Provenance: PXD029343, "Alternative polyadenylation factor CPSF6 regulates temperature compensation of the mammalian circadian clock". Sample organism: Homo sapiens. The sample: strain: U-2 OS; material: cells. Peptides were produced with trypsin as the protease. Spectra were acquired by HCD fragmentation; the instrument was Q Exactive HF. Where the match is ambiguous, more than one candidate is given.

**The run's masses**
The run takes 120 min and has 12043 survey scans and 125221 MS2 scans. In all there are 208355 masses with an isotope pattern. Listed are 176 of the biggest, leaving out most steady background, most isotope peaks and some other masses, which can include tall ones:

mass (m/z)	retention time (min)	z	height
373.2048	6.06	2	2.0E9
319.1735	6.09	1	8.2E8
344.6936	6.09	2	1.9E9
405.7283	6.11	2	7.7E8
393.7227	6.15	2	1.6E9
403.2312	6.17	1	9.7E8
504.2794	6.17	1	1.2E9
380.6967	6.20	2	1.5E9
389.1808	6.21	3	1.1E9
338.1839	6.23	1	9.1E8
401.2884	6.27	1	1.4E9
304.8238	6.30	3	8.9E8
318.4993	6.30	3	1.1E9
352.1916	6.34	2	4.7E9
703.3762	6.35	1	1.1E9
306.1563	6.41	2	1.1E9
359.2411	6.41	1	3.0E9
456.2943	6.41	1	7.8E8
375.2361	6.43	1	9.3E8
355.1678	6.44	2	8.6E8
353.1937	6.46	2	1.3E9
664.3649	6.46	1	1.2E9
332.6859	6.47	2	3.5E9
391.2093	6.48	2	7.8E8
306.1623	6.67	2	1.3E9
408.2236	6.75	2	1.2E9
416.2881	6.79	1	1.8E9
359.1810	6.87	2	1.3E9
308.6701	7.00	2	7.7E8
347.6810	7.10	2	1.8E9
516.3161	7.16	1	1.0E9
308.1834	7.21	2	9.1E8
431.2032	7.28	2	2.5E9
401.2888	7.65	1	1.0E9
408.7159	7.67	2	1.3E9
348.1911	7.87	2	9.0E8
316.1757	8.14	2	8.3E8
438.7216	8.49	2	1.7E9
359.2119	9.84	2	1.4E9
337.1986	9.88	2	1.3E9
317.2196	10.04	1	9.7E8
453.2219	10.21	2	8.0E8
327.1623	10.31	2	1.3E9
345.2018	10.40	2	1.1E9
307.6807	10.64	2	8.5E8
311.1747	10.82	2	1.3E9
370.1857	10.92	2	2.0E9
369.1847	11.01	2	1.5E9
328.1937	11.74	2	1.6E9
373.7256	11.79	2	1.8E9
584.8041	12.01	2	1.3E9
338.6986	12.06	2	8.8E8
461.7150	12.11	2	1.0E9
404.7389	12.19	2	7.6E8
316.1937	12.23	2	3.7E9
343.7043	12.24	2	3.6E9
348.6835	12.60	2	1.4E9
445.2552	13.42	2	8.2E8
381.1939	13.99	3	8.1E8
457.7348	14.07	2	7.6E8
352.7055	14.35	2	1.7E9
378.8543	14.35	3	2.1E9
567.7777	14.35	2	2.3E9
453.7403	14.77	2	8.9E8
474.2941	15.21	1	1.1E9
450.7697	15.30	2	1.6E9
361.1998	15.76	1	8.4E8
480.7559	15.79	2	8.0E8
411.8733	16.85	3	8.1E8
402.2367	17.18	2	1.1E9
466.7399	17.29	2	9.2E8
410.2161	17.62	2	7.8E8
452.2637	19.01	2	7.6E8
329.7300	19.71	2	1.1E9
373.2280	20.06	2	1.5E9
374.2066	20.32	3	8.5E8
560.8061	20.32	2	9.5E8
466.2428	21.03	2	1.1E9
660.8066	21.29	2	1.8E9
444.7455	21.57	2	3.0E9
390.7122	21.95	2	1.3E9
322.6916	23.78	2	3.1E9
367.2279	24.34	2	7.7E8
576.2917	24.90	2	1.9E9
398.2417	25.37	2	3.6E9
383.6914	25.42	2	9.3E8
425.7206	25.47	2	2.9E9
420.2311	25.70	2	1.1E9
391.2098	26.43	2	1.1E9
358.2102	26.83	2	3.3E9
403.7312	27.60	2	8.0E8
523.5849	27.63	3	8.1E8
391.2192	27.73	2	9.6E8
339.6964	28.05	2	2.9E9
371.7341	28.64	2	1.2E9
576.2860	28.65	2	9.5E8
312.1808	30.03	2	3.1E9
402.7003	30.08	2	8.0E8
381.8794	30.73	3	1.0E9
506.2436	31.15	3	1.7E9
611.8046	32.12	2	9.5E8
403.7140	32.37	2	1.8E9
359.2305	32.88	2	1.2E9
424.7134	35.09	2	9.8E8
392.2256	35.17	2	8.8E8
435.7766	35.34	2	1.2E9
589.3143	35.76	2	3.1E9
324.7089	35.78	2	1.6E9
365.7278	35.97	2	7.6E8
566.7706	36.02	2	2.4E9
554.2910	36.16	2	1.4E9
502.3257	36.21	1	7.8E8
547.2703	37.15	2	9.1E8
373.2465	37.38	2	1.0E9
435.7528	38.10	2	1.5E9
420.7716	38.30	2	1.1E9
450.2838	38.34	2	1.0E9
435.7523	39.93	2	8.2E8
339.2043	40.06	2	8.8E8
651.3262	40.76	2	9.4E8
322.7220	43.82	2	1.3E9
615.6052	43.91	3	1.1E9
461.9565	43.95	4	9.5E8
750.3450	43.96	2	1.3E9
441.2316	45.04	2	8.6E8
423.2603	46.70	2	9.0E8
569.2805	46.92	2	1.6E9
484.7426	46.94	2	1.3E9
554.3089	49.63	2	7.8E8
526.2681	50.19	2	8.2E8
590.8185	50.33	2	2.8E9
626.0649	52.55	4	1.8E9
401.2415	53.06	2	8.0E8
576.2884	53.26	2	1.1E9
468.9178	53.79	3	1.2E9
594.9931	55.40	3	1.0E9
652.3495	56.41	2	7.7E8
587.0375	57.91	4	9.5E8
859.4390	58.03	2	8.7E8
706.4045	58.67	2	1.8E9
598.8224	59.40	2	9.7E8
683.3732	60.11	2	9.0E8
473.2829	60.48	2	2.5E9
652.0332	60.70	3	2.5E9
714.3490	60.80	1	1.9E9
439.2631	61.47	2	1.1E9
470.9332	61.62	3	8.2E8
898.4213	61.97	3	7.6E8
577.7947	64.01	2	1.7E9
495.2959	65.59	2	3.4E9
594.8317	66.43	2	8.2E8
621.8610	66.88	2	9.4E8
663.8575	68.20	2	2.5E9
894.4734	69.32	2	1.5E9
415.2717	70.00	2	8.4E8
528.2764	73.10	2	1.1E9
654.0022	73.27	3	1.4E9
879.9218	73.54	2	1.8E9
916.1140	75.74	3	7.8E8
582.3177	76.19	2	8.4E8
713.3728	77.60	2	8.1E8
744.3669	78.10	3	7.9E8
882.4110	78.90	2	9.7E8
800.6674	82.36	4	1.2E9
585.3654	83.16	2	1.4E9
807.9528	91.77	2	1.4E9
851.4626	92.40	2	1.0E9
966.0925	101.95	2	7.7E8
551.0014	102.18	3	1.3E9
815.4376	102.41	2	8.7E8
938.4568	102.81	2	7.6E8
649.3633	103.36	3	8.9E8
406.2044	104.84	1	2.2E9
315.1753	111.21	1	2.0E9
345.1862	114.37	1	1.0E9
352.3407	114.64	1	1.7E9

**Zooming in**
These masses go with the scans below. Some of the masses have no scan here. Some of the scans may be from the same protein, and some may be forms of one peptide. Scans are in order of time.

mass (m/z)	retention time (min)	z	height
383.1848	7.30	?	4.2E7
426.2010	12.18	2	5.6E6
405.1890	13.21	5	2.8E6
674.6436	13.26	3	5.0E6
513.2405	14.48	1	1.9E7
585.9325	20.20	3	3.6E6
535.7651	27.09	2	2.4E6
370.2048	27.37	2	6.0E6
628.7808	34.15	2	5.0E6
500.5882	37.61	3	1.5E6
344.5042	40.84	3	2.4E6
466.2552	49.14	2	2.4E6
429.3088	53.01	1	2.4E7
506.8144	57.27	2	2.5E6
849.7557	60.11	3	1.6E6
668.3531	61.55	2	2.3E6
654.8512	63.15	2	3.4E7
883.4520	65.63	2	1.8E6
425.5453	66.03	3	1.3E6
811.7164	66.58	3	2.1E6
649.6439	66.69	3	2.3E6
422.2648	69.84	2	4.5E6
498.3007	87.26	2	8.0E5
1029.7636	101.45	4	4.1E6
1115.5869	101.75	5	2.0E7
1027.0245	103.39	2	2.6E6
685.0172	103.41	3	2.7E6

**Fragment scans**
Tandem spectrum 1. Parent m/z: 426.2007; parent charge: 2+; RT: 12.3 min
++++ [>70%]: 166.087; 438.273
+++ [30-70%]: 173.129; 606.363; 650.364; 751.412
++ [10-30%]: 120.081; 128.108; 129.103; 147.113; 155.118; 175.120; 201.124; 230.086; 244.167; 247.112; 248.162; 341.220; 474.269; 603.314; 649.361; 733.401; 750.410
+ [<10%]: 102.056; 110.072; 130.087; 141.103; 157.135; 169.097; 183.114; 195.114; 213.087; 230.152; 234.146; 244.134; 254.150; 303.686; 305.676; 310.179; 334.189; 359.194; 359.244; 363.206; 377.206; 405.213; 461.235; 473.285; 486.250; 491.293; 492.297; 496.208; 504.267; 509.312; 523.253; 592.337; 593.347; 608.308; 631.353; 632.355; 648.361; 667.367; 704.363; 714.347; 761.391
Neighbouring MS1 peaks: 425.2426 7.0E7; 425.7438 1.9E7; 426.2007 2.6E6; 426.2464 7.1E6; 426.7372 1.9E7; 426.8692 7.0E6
Peaks accounted for: {"immonium E": 102.056, "y1": 175.120, "y3": 359.244, "y4": 474.269, "y5": 603.314, "y6": 704.363}
First choice: M(+15.99)TEDALR
Posterior probability: 90%
Another precursor seems to contribute: VM(+15.99)PAPPPK, charge 2, m/z 426.74; its peaks: y1 147.113, y2 244.167, b2 247.112, y3 341.220, y4 438.273, y5 509.312, y6 606.363

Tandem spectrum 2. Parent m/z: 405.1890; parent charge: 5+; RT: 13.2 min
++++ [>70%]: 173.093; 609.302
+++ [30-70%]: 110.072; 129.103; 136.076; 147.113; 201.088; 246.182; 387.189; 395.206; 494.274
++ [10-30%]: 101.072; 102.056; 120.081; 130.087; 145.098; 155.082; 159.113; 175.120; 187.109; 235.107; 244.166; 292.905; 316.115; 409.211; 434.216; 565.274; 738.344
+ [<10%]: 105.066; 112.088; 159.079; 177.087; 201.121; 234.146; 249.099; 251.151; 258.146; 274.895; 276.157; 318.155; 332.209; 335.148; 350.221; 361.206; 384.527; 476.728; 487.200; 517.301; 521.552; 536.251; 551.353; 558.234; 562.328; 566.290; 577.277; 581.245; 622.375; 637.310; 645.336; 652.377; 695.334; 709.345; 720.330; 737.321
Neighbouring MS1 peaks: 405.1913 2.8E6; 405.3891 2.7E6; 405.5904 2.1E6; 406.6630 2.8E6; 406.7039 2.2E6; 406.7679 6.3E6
Peaks accounted for: {"immonium Q": 101.072, "immonium E": 102.056, "immonium H": 110.072, "y1-H2O": 129.103, "y1-NH3": 130.087, "y1": 147.113, "y2": 246.182, "b3-H2O": 335.148, "y3": 361.206, "y5": 517.301, "b14+++": 521.552}
First choice: SQHSSSSSHWHQEGVDVK
Posterior probability: 90%

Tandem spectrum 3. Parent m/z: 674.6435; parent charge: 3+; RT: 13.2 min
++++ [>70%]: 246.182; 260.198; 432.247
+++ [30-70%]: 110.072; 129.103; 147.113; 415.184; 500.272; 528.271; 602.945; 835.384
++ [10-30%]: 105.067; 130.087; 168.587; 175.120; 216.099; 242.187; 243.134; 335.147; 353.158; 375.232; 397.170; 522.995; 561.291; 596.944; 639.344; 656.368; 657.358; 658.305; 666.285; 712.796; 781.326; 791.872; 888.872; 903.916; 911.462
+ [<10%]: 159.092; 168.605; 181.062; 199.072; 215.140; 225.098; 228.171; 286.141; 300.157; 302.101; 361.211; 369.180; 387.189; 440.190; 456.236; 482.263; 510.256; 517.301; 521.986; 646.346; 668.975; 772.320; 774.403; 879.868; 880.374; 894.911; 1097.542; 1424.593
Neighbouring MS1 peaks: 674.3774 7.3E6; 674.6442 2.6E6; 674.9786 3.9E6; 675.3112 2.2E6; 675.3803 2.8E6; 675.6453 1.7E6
Same neutral mass as scan 2, at another charge and at about the same time. Shared peaks include that scan's y1, y2, y3 and y5.
Peaks accounted for: {"immonium H": 110.072, "y1-H2O": 129.103, "y1-NH3": 130.087, "y1": 147.113, "immonium W": 159.092, "b2-NH3": 199.072, "b2": 216.099, "y2-H2O": 228.171, "y2": 246.182, "internal-EGV": 286.141, "b3-H2O": 335.147, "b3": 353.158, "y3": 361.211, "b4": 440.190, "y8++": 456.236, "y5-NH3": 500.272, "y5": 517.301, "y16+++": 602.945, "y6": 646.346, "y7": 774.403, "y14++": 791.872, "y15++": 835.384, "b16-H2O++": 879.868, "b16-H2O++ 13C": 880.374, "b16++": 888.872, "y16-H2O++": 894.911, "y16++": 903.916, "y8": 911.462, "y9": 1097.542}
First choice: SQHSSSSSHWHQEGVDVK
Posterior probability: 99%

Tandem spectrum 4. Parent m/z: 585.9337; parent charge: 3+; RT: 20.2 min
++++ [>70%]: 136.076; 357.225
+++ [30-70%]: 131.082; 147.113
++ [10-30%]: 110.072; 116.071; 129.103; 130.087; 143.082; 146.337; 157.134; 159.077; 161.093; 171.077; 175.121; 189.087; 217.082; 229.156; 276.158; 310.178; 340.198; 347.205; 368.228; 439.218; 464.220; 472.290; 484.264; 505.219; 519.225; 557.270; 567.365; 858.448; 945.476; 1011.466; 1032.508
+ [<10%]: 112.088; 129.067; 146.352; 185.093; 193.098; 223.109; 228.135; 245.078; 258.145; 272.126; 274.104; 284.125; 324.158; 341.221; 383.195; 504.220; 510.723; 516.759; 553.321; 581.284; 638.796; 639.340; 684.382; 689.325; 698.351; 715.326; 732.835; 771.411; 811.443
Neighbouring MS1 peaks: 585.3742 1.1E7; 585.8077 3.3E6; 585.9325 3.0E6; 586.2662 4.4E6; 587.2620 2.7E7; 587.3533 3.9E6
Peaks accounted for: {"immonium H": 110.072, "immonium R-NH3": 112.088, "b2": 129.067, "immonium Y": 136.076, "y1": 175.121, "y3": 347.205, "y4": 484.264, "y10++": 516.759, "y11++": 581.284, "y12++": 638.796, "y6": 684.382, "y13++": 689.325, "y14++": 732.835, "y7": 771.411, "y8": 858.448, "y9": 945.476, "y10": 1032.508}
First choice: AGYSTDESSSSSLHATR
Posterior probability: 99%

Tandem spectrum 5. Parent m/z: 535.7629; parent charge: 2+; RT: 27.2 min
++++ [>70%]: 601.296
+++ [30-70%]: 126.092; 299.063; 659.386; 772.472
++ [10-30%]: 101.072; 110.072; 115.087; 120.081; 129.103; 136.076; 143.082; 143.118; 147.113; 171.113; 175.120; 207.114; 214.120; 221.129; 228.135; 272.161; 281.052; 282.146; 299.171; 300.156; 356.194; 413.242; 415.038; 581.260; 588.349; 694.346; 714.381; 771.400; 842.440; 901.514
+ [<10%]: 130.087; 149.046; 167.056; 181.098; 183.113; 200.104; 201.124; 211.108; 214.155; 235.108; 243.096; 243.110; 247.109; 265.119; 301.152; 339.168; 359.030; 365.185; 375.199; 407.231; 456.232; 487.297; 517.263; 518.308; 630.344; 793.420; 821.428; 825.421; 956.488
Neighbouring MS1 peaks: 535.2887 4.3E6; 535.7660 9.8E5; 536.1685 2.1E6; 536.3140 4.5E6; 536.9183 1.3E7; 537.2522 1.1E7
Peaks accounted for: {"a2": 115.087, "y1-H2O": 129.103, "y1-NH3": 130.087, "immonium Y": 136.076, "b2": 143.082, "y1": 147.113, "b3": 214.120, "y6-NH3++": 339.168, "y3": 365.185, "y5-CH4SO": 517.263, "y5": 581.260, "y6-CH4SO": 630.344, "y6": 694.346}
First choice: AAAYLSEAM(+15.99)K
Posterior probability: 90%
Another precursor seems to contribute: INQLPEAER, charge 2, m/z 535.29; its peaks: y1 175.120, b2 228.135, b3 356.194, y3 375.199, y5 601.296, y6 714.381, y7 842.440, y8 956.488

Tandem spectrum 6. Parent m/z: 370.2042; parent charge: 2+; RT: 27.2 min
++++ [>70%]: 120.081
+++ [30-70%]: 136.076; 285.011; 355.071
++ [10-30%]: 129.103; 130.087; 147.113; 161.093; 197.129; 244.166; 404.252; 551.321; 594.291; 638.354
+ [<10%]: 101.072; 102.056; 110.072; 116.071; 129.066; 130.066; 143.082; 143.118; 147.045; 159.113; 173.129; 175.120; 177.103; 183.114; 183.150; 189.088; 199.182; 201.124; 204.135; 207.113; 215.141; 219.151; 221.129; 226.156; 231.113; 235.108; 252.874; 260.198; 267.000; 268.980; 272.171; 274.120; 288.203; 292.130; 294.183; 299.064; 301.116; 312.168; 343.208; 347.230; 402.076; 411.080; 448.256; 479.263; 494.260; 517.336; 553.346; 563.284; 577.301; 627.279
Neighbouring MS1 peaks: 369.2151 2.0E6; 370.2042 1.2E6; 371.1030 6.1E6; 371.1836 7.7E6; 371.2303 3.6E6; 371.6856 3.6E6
Peaks accounted for: {"immonium F": 120.081, "y1-H2O": 129.103, "y1-NH3": 130.087, "y1": 147.113, "a2": 161.093, "b2": 189.088, "y2": 260.198, "internal-SFG-H2O": 274.120, "internal-SFG": 292.130, "y3": 347.230, "y4": 404.252, "y5": 551.321, "y6": 638.354}
First choice: TSFGSLK
Posterior probability: 99%

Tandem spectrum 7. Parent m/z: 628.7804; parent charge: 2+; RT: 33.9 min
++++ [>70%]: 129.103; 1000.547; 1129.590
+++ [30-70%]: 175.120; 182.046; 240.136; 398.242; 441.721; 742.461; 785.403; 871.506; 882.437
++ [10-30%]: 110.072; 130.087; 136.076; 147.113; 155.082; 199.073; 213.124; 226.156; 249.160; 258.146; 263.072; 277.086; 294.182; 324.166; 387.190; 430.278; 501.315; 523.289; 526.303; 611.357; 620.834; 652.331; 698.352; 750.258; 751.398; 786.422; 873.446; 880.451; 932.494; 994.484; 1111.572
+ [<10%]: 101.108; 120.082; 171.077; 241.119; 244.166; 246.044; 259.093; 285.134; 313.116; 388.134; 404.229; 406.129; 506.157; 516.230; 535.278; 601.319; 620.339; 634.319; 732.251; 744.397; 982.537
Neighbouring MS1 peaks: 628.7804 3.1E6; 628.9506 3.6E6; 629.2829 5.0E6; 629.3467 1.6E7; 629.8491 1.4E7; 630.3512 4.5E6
Peaks accounted for: {"immonium K": 101.108, "immonium F": 120.082, "y1-H2O": 129.103, "y1-NH3": 130.087, "y1": 147.113, "b2-CH4SO": 199.073, "b2": 263.072, "y2": 294.182, "b3-CH4SO": 313.116, "y3-H2O": 404.229, "b4": 506.157, "y4": 523.289, "y5-H2O": 634.319, "y5": 652.331, "y6": 751.398, "y7": 880.451, "y8": 994.484}
First choice: DM(+15.99)NEVETQFK
Posterior probability: 90%

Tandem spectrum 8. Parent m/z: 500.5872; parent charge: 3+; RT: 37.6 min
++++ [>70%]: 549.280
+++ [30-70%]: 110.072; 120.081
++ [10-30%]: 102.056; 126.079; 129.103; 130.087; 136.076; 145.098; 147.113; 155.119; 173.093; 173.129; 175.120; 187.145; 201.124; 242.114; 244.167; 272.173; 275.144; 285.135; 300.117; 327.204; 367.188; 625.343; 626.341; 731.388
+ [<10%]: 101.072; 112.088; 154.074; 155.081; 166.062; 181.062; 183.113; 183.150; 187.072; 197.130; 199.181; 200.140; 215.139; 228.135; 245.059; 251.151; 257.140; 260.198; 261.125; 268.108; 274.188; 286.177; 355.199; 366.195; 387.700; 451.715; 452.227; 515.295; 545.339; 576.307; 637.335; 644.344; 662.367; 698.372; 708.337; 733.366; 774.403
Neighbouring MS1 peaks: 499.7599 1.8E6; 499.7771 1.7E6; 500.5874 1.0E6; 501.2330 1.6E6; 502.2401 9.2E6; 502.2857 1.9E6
Peaks accounted for: {"immonium E": 102.056, "immonium H": 110.072, "immonium R-NH3": 112.088, "immonium F": 120.081, "y1": 175.120, "a2": 257.140, "b2": 285.135, "b7-H2O++": 387.700, "y8++": 451.715, "b8-H2O++": 452.227, "y5-CH4SO": 515.295, "b6-H2O": 637.335, "y6": 708.337, "b7-H2O": 774.403}
First choice: FHITVGHETVM(+15.99)GR
Posterior probability: 90%

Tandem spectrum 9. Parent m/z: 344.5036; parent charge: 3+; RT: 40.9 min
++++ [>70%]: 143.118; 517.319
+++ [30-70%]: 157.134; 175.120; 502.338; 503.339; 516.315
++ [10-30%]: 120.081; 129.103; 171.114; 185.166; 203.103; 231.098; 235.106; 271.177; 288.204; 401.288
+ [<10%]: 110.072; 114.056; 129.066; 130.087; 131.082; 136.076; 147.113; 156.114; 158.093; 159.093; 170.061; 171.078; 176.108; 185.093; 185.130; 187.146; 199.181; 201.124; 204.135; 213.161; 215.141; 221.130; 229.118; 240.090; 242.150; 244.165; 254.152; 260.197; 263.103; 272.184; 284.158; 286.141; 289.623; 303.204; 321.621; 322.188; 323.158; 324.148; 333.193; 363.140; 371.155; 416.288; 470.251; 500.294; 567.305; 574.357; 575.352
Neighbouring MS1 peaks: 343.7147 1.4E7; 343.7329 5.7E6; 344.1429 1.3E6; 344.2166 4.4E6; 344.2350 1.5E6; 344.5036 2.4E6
Peaks accounted for: {"immonium H": 110.072, "immonium F": 120.081, "y1-H2O": 129.103, "y1-NH3": 130.087, "y1": 147.113, "immonium W": 159.093, "y4++": 284.158, "y2": 333.193, "y3": 470.251, "y4": 567.305}
First choice: TDFTPHWK
Posterior probability: 50%
Alternative assignments: QEEEDLLR (prob. 5%)
The fragments do not clearly separate these candidates.

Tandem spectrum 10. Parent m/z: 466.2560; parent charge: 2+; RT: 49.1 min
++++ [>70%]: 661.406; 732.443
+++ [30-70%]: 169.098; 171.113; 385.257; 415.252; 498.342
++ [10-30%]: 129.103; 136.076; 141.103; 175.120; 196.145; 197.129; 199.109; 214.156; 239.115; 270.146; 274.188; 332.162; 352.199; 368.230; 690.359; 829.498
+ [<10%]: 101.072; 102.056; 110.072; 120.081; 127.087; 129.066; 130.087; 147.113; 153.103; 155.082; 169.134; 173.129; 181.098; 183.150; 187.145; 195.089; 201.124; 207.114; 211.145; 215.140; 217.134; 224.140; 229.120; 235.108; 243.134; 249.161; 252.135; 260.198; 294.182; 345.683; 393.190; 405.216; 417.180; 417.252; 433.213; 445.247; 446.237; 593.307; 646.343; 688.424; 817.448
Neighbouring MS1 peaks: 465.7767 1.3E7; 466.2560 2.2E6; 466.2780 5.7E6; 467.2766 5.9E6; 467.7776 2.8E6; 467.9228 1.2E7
Peaks accounted for: {"a1": 101.072, "immonium F": 120.081, "y1": 175.120, "a2": 214.156, "b2-H2O": 224.140, "y2": 274.188, "y6++": 345.683, "y4": 446.237, "y5": 593.307, "y6": 690.359}
First choice: QIPFGDVR
Posterior probability: 80%
Another precursor seems to contribute: TPAYIPIR, charge 2, m/z 465.78; its peaks: b2 199.109, b3 270.146, y3 385.257, b4 433.213, y4 498.342, y5 661.406, y6 732.443, y7 829.498

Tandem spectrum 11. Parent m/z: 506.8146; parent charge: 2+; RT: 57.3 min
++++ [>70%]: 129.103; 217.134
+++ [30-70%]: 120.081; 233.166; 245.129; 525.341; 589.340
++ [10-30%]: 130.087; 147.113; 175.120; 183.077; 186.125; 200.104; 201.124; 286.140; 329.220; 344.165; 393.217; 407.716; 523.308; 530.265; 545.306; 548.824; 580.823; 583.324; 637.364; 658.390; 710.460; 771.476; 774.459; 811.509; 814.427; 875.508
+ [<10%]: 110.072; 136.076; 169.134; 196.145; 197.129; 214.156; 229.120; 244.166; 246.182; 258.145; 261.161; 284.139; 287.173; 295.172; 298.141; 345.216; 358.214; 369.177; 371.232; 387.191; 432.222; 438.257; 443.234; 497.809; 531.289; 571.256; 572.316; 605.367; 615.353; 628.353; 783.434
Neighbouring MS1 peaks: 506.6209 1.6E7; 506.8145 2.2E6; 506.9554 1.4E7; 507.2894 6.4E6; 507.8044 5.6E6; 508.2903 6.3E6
Peaks accounted for: {"y1": 175.120, "a2": 214.156, "y3": 432.222, "p-H2O++": 497.809, "y4": 545.306, "y5": 658.390, "y6": 771.476}
First choice: QLLLIQER
Posterior probability: 90%

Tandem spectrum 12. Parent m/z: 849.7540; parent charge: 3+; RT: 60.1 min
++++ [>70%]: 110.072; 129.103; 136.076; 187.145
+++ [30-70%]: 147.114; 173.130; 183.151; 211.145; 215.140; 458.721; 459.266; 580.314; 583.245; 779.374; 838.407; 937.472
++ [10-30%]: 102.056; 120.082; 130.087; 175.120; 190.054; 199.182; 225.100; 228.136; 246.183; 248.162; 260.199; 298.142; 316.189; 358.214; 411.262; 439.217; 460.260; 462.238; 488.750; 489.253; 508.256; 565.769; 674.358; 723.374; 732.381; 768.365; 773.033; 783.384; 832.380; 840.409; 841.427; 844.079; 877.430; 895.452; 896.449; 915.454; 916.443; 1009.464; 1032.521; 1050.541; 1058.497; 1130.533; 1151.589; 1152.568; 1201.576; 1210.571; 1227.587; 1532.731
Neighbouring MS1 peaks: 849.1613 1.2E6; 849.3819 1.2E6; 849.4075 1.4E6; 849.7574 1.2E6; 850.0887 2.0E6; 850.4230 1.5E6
Peaks accounted for: no assignments
First choice: not identified

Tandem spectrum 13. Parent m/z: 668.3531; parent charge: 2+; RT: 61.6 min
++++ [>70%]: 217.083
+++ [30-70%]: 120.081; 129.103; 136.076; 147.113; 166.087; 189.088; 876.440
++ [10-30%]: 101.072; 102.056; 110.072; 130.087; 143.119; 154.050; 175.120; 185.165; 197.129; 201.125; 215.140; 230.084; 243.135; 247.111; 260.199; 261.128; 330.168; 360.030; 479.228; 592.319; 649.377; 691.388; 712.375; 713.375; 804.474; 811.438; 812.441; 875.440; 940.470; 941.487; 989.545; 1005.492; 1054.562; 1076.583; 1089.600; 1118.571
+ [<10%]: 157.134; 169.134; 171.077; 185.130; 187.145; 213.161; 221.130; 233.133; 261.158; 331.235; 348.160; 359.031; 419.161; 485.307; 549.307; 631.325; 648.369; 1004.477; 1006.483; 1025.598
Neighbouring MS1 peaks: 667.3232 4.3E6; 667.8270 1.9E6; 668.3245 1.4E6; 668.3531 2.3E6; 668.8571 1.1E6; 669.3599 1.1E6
Peaks accounted for: {"y1-H2O": 129.103, "y1-NH3": 130.087, "y1": 147.113, "b2": 247.111, "y2": 261.158, "b4": 419.161, "y4": 479.228, "y5": 592.319, "y6": 691.388, "y7": 804.474, "y10-CH4SO": 1025.598, "y10": 1089.600}
First choice: VM(+15.99)DGLLVIAM(+15.99)NK
Posterior probability: 90%
Another precursor seems to contribute: SEIEYYAM(+15.99)LAK, charge 2, m/z 667.33; its peaks: b2 217.083, b3 330.168, y3 331.235, y5 549.307, y6 712.375, y7 875.440, y8 1004.477

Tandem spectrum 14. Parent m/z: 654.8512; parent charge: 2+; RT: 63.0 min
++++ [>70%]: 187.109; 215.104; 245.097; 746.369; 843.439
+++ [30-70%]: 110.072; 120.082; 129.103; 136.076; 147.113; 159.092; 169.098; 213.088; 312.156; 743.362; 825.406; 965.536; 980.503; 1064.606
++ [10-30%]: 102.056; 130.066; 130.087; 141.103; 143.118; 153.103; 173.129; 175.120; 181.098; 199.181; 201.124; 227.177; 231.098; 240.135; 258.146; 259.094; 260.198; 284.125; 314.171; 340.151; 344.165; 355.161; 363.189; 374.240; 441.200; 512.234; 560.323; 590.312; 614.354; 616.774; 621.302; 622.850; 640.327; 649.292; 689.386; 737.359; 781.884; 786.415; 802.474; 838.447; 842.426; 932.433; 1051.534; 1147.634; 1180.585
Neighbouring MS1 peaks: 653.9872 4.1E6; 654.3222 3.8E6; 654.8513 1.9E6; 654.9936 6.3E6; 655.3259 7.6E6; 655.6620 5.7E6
Peaks accounted for: no assignments
First choice: no confident match

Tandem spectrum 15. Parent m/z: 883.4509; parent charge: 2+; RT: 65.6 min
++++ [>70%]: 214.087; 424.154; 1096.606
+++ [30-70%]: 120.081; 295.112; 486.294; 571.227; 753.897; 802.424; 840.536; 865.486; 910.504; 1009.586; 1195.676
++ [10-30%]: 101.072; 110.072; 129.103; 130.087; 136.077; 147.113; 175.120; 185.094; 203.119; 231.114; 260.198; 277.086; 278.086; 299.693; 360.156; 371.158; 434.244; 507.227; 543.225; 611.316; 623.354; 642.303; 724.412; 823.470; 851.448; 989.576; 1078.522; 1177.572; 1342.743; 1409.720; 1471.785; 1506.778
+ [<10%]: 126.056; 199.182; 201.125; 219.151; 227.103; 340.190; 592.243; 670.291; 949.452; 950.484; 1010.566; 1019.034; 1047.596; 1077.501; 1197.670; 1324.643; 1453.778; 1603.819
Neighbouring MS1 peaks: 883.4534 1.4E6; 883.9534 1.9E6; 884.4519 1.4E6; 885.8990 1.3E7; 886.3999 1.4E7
Peaks accounted for: {"immonium H": 110.072, "immonium F": 120.081, "y1-H2O": 129.103, "y1-NH3": 130.087, "y1": 147.113, "internal-VT": 201.125, "internal-PE": 227.103, "b2-CH4SO": 231.114, "y2": 260.198, "internal-M(+15.99)E": 277.086, "b2": 295.112, "internal-PEL": 340.190, "b3-CH4SO": 360.156, "b3": 424.154, "y4": 486.294, "b4-CH4SO": 507.227, "a4": 543.225, "b4": 571.227, "y5": 623.354, "b5": 670.291, "y7": 823.470, "p-CH4SO++": 851.448, "y8": 910.504, "y10": 1096.606, "y11": 1195.676, "y12": 1342.743, "y13-H2O": 1453.778, "y13": 1471.785}
First choice: FM(+15.99)EFVSVSVTHPELK
Posterior probability: 99%

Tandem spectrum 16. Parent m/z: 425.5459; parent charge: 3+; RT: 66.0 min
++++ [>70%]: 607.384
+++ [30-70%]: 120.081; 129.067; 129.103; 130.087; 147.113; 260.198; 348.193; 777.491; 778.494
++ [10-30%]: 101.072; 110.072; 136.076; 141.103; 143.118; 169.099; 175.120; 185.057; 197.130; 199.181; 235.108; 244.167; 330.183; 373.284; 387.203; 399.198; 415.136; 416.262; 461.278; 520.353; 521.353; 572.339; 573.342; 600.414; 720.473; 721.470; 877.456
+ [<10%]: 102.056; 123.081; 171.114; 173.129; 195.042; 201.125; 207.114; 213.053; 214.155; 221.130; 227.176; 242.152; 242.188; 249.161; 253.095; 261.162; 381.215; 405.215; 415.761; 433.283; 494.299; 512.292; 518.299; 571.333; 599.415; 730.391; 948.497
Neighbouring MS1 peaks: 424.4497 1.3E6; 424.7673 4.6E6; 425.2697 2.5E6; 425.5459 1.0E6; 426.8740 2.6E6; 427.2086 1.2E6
Peaks accounted for: {"immonium H": 110.072, "immonium F": 120.081, "y1-H2O": 129.103, "y1-NH3": 130.087, "y1": 147.113, "b2-NH3": 213.053, "y5++": 330.183, "y10+++": 387.203, "y3": 399.198, "y4": 512.292, "y6": 730.391, "y7": 877.456, "y8": 948.497}
First choice: DNPAFAFLHDK
Posterior probability: 99%

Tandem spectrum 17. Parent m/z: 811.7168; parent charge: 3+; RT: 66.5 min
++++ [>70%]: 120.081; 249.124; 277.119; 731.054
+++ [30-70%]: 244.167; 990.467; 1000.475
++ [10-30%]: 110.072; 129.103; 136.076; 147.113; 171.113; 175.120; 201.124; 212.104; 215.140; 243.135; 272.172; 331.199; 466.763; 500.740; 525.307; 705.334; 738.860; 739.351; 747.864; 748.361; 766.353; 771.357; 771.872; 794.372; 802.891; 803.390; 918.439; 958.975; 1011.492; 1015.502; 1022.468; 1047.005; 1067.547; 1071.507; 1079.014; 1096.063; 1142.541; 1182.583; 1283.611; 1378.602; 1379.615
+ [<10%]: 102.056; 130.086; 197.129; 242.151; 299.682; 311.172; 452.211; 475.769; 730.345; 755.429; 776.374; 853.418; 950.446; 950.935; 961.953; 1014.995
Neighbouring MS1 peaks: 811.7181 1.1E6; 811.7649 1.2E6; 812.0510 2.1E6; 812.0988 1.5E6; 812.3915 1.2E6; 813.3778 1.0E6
Peaks accounted for: {"immonium E": 102.056, "immonium H": 110.072, "immonium F": 120.081, "y1": 175.120, "a2": 249.124, "b2": 277.119, "y13-CH4SO++": 739.351, "y13++": 771.357, "b8-H2O": 803.390, "y7": 853.418, "y17-CH4SO++": 918.439, "y17++": 950.446, "y19-CH4SO++": 990.467, "y9": 1011.492, "y19++": 1022.468, "y20++": 1079.014}
First choice: FELGSSSIAHM(+15.99)VM(+15.99)GTTNQFSTR
Posterior probability: 90%

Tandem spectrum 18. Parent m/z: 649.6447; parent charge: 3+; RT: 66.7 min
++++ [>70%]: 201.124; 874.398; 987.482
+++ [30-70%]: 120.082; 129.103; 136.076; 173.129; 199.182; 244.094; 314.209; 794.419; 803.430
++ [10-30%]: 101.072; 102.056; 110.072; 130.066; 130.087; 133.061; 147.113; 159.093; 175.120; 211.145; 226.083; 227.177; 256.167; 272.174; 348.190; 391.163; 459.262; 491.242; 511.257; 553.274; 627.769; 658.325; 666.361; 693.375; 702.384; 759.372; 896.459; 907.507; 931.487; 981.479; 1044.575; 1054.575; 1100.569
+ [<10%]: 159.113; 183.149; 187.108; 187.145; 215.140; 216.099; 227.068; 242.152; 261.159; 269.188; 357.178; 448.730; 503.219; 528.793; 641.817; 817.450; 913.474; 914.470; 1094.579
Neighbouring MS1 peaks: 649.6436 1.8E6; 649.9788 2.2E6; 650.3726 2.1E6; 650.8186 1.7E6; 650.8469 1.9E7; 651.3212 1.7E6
Peaks accounted for: {"a1": 101.072, "immonium H": 110.072, "y1-H2O": 129.103, "y1-NH3": 130.087, "immonium Y": 136.076, "y1": 147.113, "immonium W": 159.093, "y2-NH3": 201.124, "a2": 216.099, "b2-H2O": 226.083, "b2-NH3": 227.068, "b2": 244.094, "b3": 357.178, "y5": 459.262, "y10++": 491.242, "b4-NH3": 503.219, "y7": 693.375, "y10": 981.479}
First choice: QDLYM(+15.99)WLSNSPHGPSAK
Posterior probability: 90%
Another precursor seems to contribute: DQFLQLSQYR, charge 2, m/z 649.34; its peaks: y1 175.120, b3 391.163, y4 553.274, y5 666.361, y6 794.419, y7 907.507, y8 1054.575

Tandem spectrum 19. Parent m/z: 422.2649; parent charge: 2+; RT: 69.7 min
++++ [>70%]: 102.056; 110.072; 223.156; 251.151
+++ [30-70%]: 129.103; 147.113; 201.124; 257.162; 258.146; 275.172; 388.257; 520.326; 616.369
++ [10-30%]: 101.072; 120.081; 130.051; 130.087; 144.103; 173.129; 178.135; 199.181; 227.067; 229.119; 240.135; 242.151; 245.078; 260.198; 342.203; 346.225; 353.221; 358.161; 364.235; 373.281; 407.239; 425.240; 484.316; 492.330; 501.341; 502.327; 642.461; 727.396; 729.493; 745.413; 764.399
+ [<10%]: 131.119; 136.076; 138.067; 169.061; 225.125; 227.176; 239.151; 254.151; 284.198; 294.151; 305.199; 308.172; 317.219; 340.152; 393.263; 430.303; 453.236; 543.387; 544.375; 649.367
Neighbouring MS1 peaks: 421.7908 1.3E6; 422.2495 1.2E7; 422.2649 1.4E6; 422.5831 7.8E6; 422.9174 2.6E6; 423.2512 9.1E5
Peaks accounted for: {"immonium E": 102.056, "y1-H2O": 129.103, "y1-NH3": 130.087, "y1": 147.113, "a2": 201.124, "b2": 229.119, "y2": 260.198, "b3-H2O": 340.152, "b3": 358.161, "y3": 373.281, "b4-H2O": 453.236}
First choice: DIELLLK
Posterior probability: 60%
Another precursor seems to contribute: HLLGVEDLLQK, charge 3, m/z 422.25; its peaks: b2 251.151, y2 275.172, b3 364.235, y3 388.257, y4 501.341, b5 520.326, y5 616.369, b6 649.367, y6 745.413, b7 764.399

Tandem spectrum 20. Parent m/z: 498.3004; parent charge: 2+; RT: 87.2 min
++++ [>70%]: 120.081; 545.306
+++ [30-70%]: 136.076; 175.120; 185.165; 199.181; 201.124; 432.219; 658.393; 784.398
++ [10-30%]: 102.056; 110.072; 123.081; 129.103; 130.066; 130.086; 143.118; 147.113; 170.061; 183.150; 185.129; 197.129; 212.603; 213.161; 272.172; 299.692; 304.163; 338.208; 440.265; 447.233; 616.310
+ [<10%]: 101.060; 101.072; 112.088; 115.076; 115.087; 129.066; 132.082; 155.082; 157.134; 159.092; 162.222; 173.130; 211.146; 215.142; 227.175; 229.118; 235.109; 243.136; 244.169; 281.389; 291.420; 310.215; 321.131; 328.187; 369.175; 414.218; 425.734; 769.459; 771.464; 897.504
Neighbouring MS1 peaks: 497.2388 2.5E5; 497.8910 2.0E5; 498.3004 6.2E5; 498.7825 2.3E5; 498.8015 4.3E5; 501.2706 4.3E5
Compared with scan 11, this peptide measures about 17.03 Da lighter. The peaks in common include that scan's y1, y3, y4, y5 and y6.
Peaks accounted for: {"immonium Q": 101.072, "immonium E": 102.056, "immonium R-NH3": 112.088, "y1": 175.120, "a2": 197.129, "y2": 304.163, "a3": 310.215, "b3": 338.208, "y3": 432.219, "y4": 545.306, "y5": 658.393, "y6": 771.464}
First choice: (-17.03)-QLLLIQER
Posterior probability: 99%

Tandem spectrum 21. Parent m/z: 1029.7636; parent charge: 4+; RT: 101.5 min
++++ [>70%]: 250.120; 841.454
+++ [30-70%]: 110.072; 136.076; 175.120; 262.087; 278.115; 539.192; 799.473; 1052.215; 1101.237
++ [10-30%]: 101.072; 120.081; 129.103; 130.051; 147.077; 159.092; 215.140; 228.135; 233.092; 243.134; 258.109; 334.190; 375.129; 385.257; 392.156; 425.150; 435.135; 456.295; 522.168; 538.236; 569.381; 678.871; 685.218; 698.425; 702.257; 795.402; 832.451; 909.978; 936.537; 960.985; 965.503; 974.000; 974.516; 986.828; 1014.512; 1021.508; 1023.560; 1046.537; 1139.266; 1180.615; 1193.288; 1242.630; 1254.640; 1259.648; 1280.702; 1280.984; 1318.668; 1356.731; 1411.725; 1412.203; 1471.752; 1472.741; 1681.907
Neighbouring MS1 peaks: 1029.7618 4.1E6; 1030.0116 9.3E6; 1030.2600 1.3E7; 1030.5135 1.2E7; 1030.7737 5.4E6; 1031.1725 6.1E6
Peaks accounted for: {"immonium Q": 101.072, "immonium H": 110.072, "immonium F": 120.081, "immonium Y": 136.076, "immonium W": 159.092, "y1": 175.120, "internal-EL-CO": 215.140, "internal-EL": 243.134, "a2": 250.120, "internal-NM(+15.99)": 262.087, "b2": 278.115, "internal-PVH": 334.190, "b3-NH3": 375.129, "y3": 385.257, "b3": 392.156, "internal-YNM(+15.99)": 425.150, "y4": 456.295, "b4-NH3": 522.168, "internal-NM(+15.99)YI": 538.236, "b4": 539.192, "y5": 569.381, "y12++": 678.871, "b5-NH3": 685.218, "y6": 698.425, "b5": 702.257, "internal-PVHWQF": 795.402, "y7": 799.473, "y15-H2O++": 832.451, "y15++": 841.454, "y16++": 909.978, "y8": 936.537, "y17-NH3++": 965.503, "y17++": 974.000, "y25+++": 986.828, "y9": 1023.560, "y27+++": 1052.215, "y28+++": 1101.237, "y21++": 1180.615, "y30+++": 1193.288, "y12": 1356.731, "y13": 1471.752, "y15": 1681.907}
First choice: NYNM(+15.99)YIFPVHWQFGQLDQHPIDGYLSHTELAPLR
Posterior probability: 99%

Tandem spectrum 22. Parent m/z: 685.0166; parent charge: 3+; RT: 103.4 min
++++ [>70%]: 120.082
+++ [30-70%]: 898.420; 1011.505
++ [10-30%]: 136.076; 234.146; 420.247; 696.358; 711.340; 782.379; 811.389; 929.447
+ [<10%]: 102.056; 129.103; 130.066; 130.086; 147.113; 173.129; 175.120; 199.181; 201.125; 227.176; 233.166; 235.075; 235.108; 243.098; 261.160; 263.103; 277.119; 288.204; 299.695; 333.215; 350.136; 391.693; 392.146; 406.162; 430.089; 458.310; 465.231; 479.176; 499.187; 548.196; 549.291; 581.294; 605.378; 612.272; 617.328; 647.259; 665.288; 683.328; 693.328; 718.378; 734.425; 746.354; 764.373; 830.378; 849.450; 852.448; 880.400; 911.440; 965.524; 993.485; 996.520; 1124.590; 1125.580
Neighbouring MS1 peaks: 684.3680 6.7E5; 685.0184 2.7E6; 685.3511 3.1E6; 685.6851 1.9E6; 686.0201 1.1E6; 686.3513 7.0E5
Peaks accounted for: {"immonium E": 102.056, "immonium F": 120.082, "y1-H2O": 129.103, "y1-NH3": 130.086, "immonium Y": 136.076, "y1": 147.113, "internal-IS-CO": 173.129, "internal-II-CO": 199.181, "internal-IS": 201.125, "internal-II": 227.176, "internal-FI-CO": 233.166, "y2": 234.146, "b2": 235.075, "internal-DF-CO": 235.108, "internal-FI": 261.160, "internal-DF": 263.103, "internal-FE": 277.119, "y3": 333.215, "internal-SDF": 350.136, "internal-DFE": 392.146, "y4": 420.247, "internal-SDFE": 479.176, "b4": 499.187, "y5": 549.291, "b5": 612.272, "b6-H2O": 693.328, "y6": 696.358, "b6": 711.340, "b7-CH4SO": 718.378, "b7-H2O": 764.373, "b7": 782.379, "y7": 811.389, "y8-H2O": 880.400, "y8": 898.420, "b8-H2O": 911.440, "b8": 929.447, "y9-H2O": 993.485, "y9": 1011.505, "y10": 1124.590}
First choice: M(+15.99)STYLVAFIISDFESVSK
Posterior probability: 99%

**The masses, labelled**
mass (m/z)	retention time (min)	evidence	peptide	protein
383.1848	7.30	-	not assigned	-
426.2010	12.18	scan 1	M(+15.99)TEDALR	GATAD2B
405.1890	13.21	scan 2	SQHSSSSSHWHQEGVDVK	ERAP1
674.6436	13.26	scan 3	SQHSSSSSHWHQEGVDVK	ERAP1
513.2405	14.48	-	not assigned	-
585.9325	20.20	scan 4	AGYSTDESSSSSLHATR	FXR2
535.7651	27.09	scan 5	AAAYLSEAM(+15.99)K	NRBF2
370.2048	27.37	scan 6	TSFGSLK	NDUFV1
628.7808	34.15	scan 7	DM(+15.99)NEVETQFK	ERAP1
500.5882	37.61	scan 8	FHITVGHETVM(+15.99)GR	EEFSEC
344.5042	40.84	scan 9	TDFTPHWK (only a guess)	GATAD2B, if the peptide is right
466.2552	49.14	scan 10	QIPFGDVR (uncertain)	FXR2, if the peptide is right
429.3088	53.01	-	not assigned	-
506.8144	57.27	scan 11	QLLLIQER	NRBF2
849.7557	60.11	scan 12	not assigned	-
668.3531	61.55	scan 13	VM(+15.99)DGLLVIAM(+15.99)NK	EXOSC9
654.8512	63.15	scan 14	not assigned	-
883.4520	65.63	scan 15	FM(+15.99)EFVSVSVTHPELK	ERAP1
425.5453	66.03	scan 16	DNPAFAFLHDK	SUGP1
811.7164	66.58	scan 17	FELGSSSIAHM(+15.99)VM(+15.99)GTTNQFSTR	ERAP1
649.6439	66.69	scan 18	QDLYM(+15.99)WLSNSPHGPSAK	BRIX1
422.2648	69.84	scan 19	DIELLLK (uncertain)	-
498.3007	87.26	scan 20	(-17.03)-QLLLIQER	NRBF2
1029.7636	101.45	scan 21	NYNM(+15.99)YIFPVHWQFGQLDQHPIDGYLSHTELAPLR	SPARC
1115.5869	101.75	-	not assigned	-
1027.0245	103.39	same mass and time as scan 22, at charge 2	M(+15.99)STYLVAFIISDFESVSK	ERAP1
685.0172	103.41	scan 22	M(+15.99)STYLVAFIISDFESVSK	ERAP1

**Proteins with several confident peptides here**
- Scans 2, 3, 7, 15, 17 and 22: 5 peptides of Endoplasmic reticulum aminopeptidase 1 (ERAP1, Q9NZ08). These scans cover residues 242-259, 381-395, 501-518, 691-700 and 864-885 of its 941 residues.
- Scans 5, 11 and 20: 2 peptides of Nuclear receptor-binding factor 2 (NRBF2, Q96F24). These scans cover residues 37-46 and 67-74 of its 287 residues.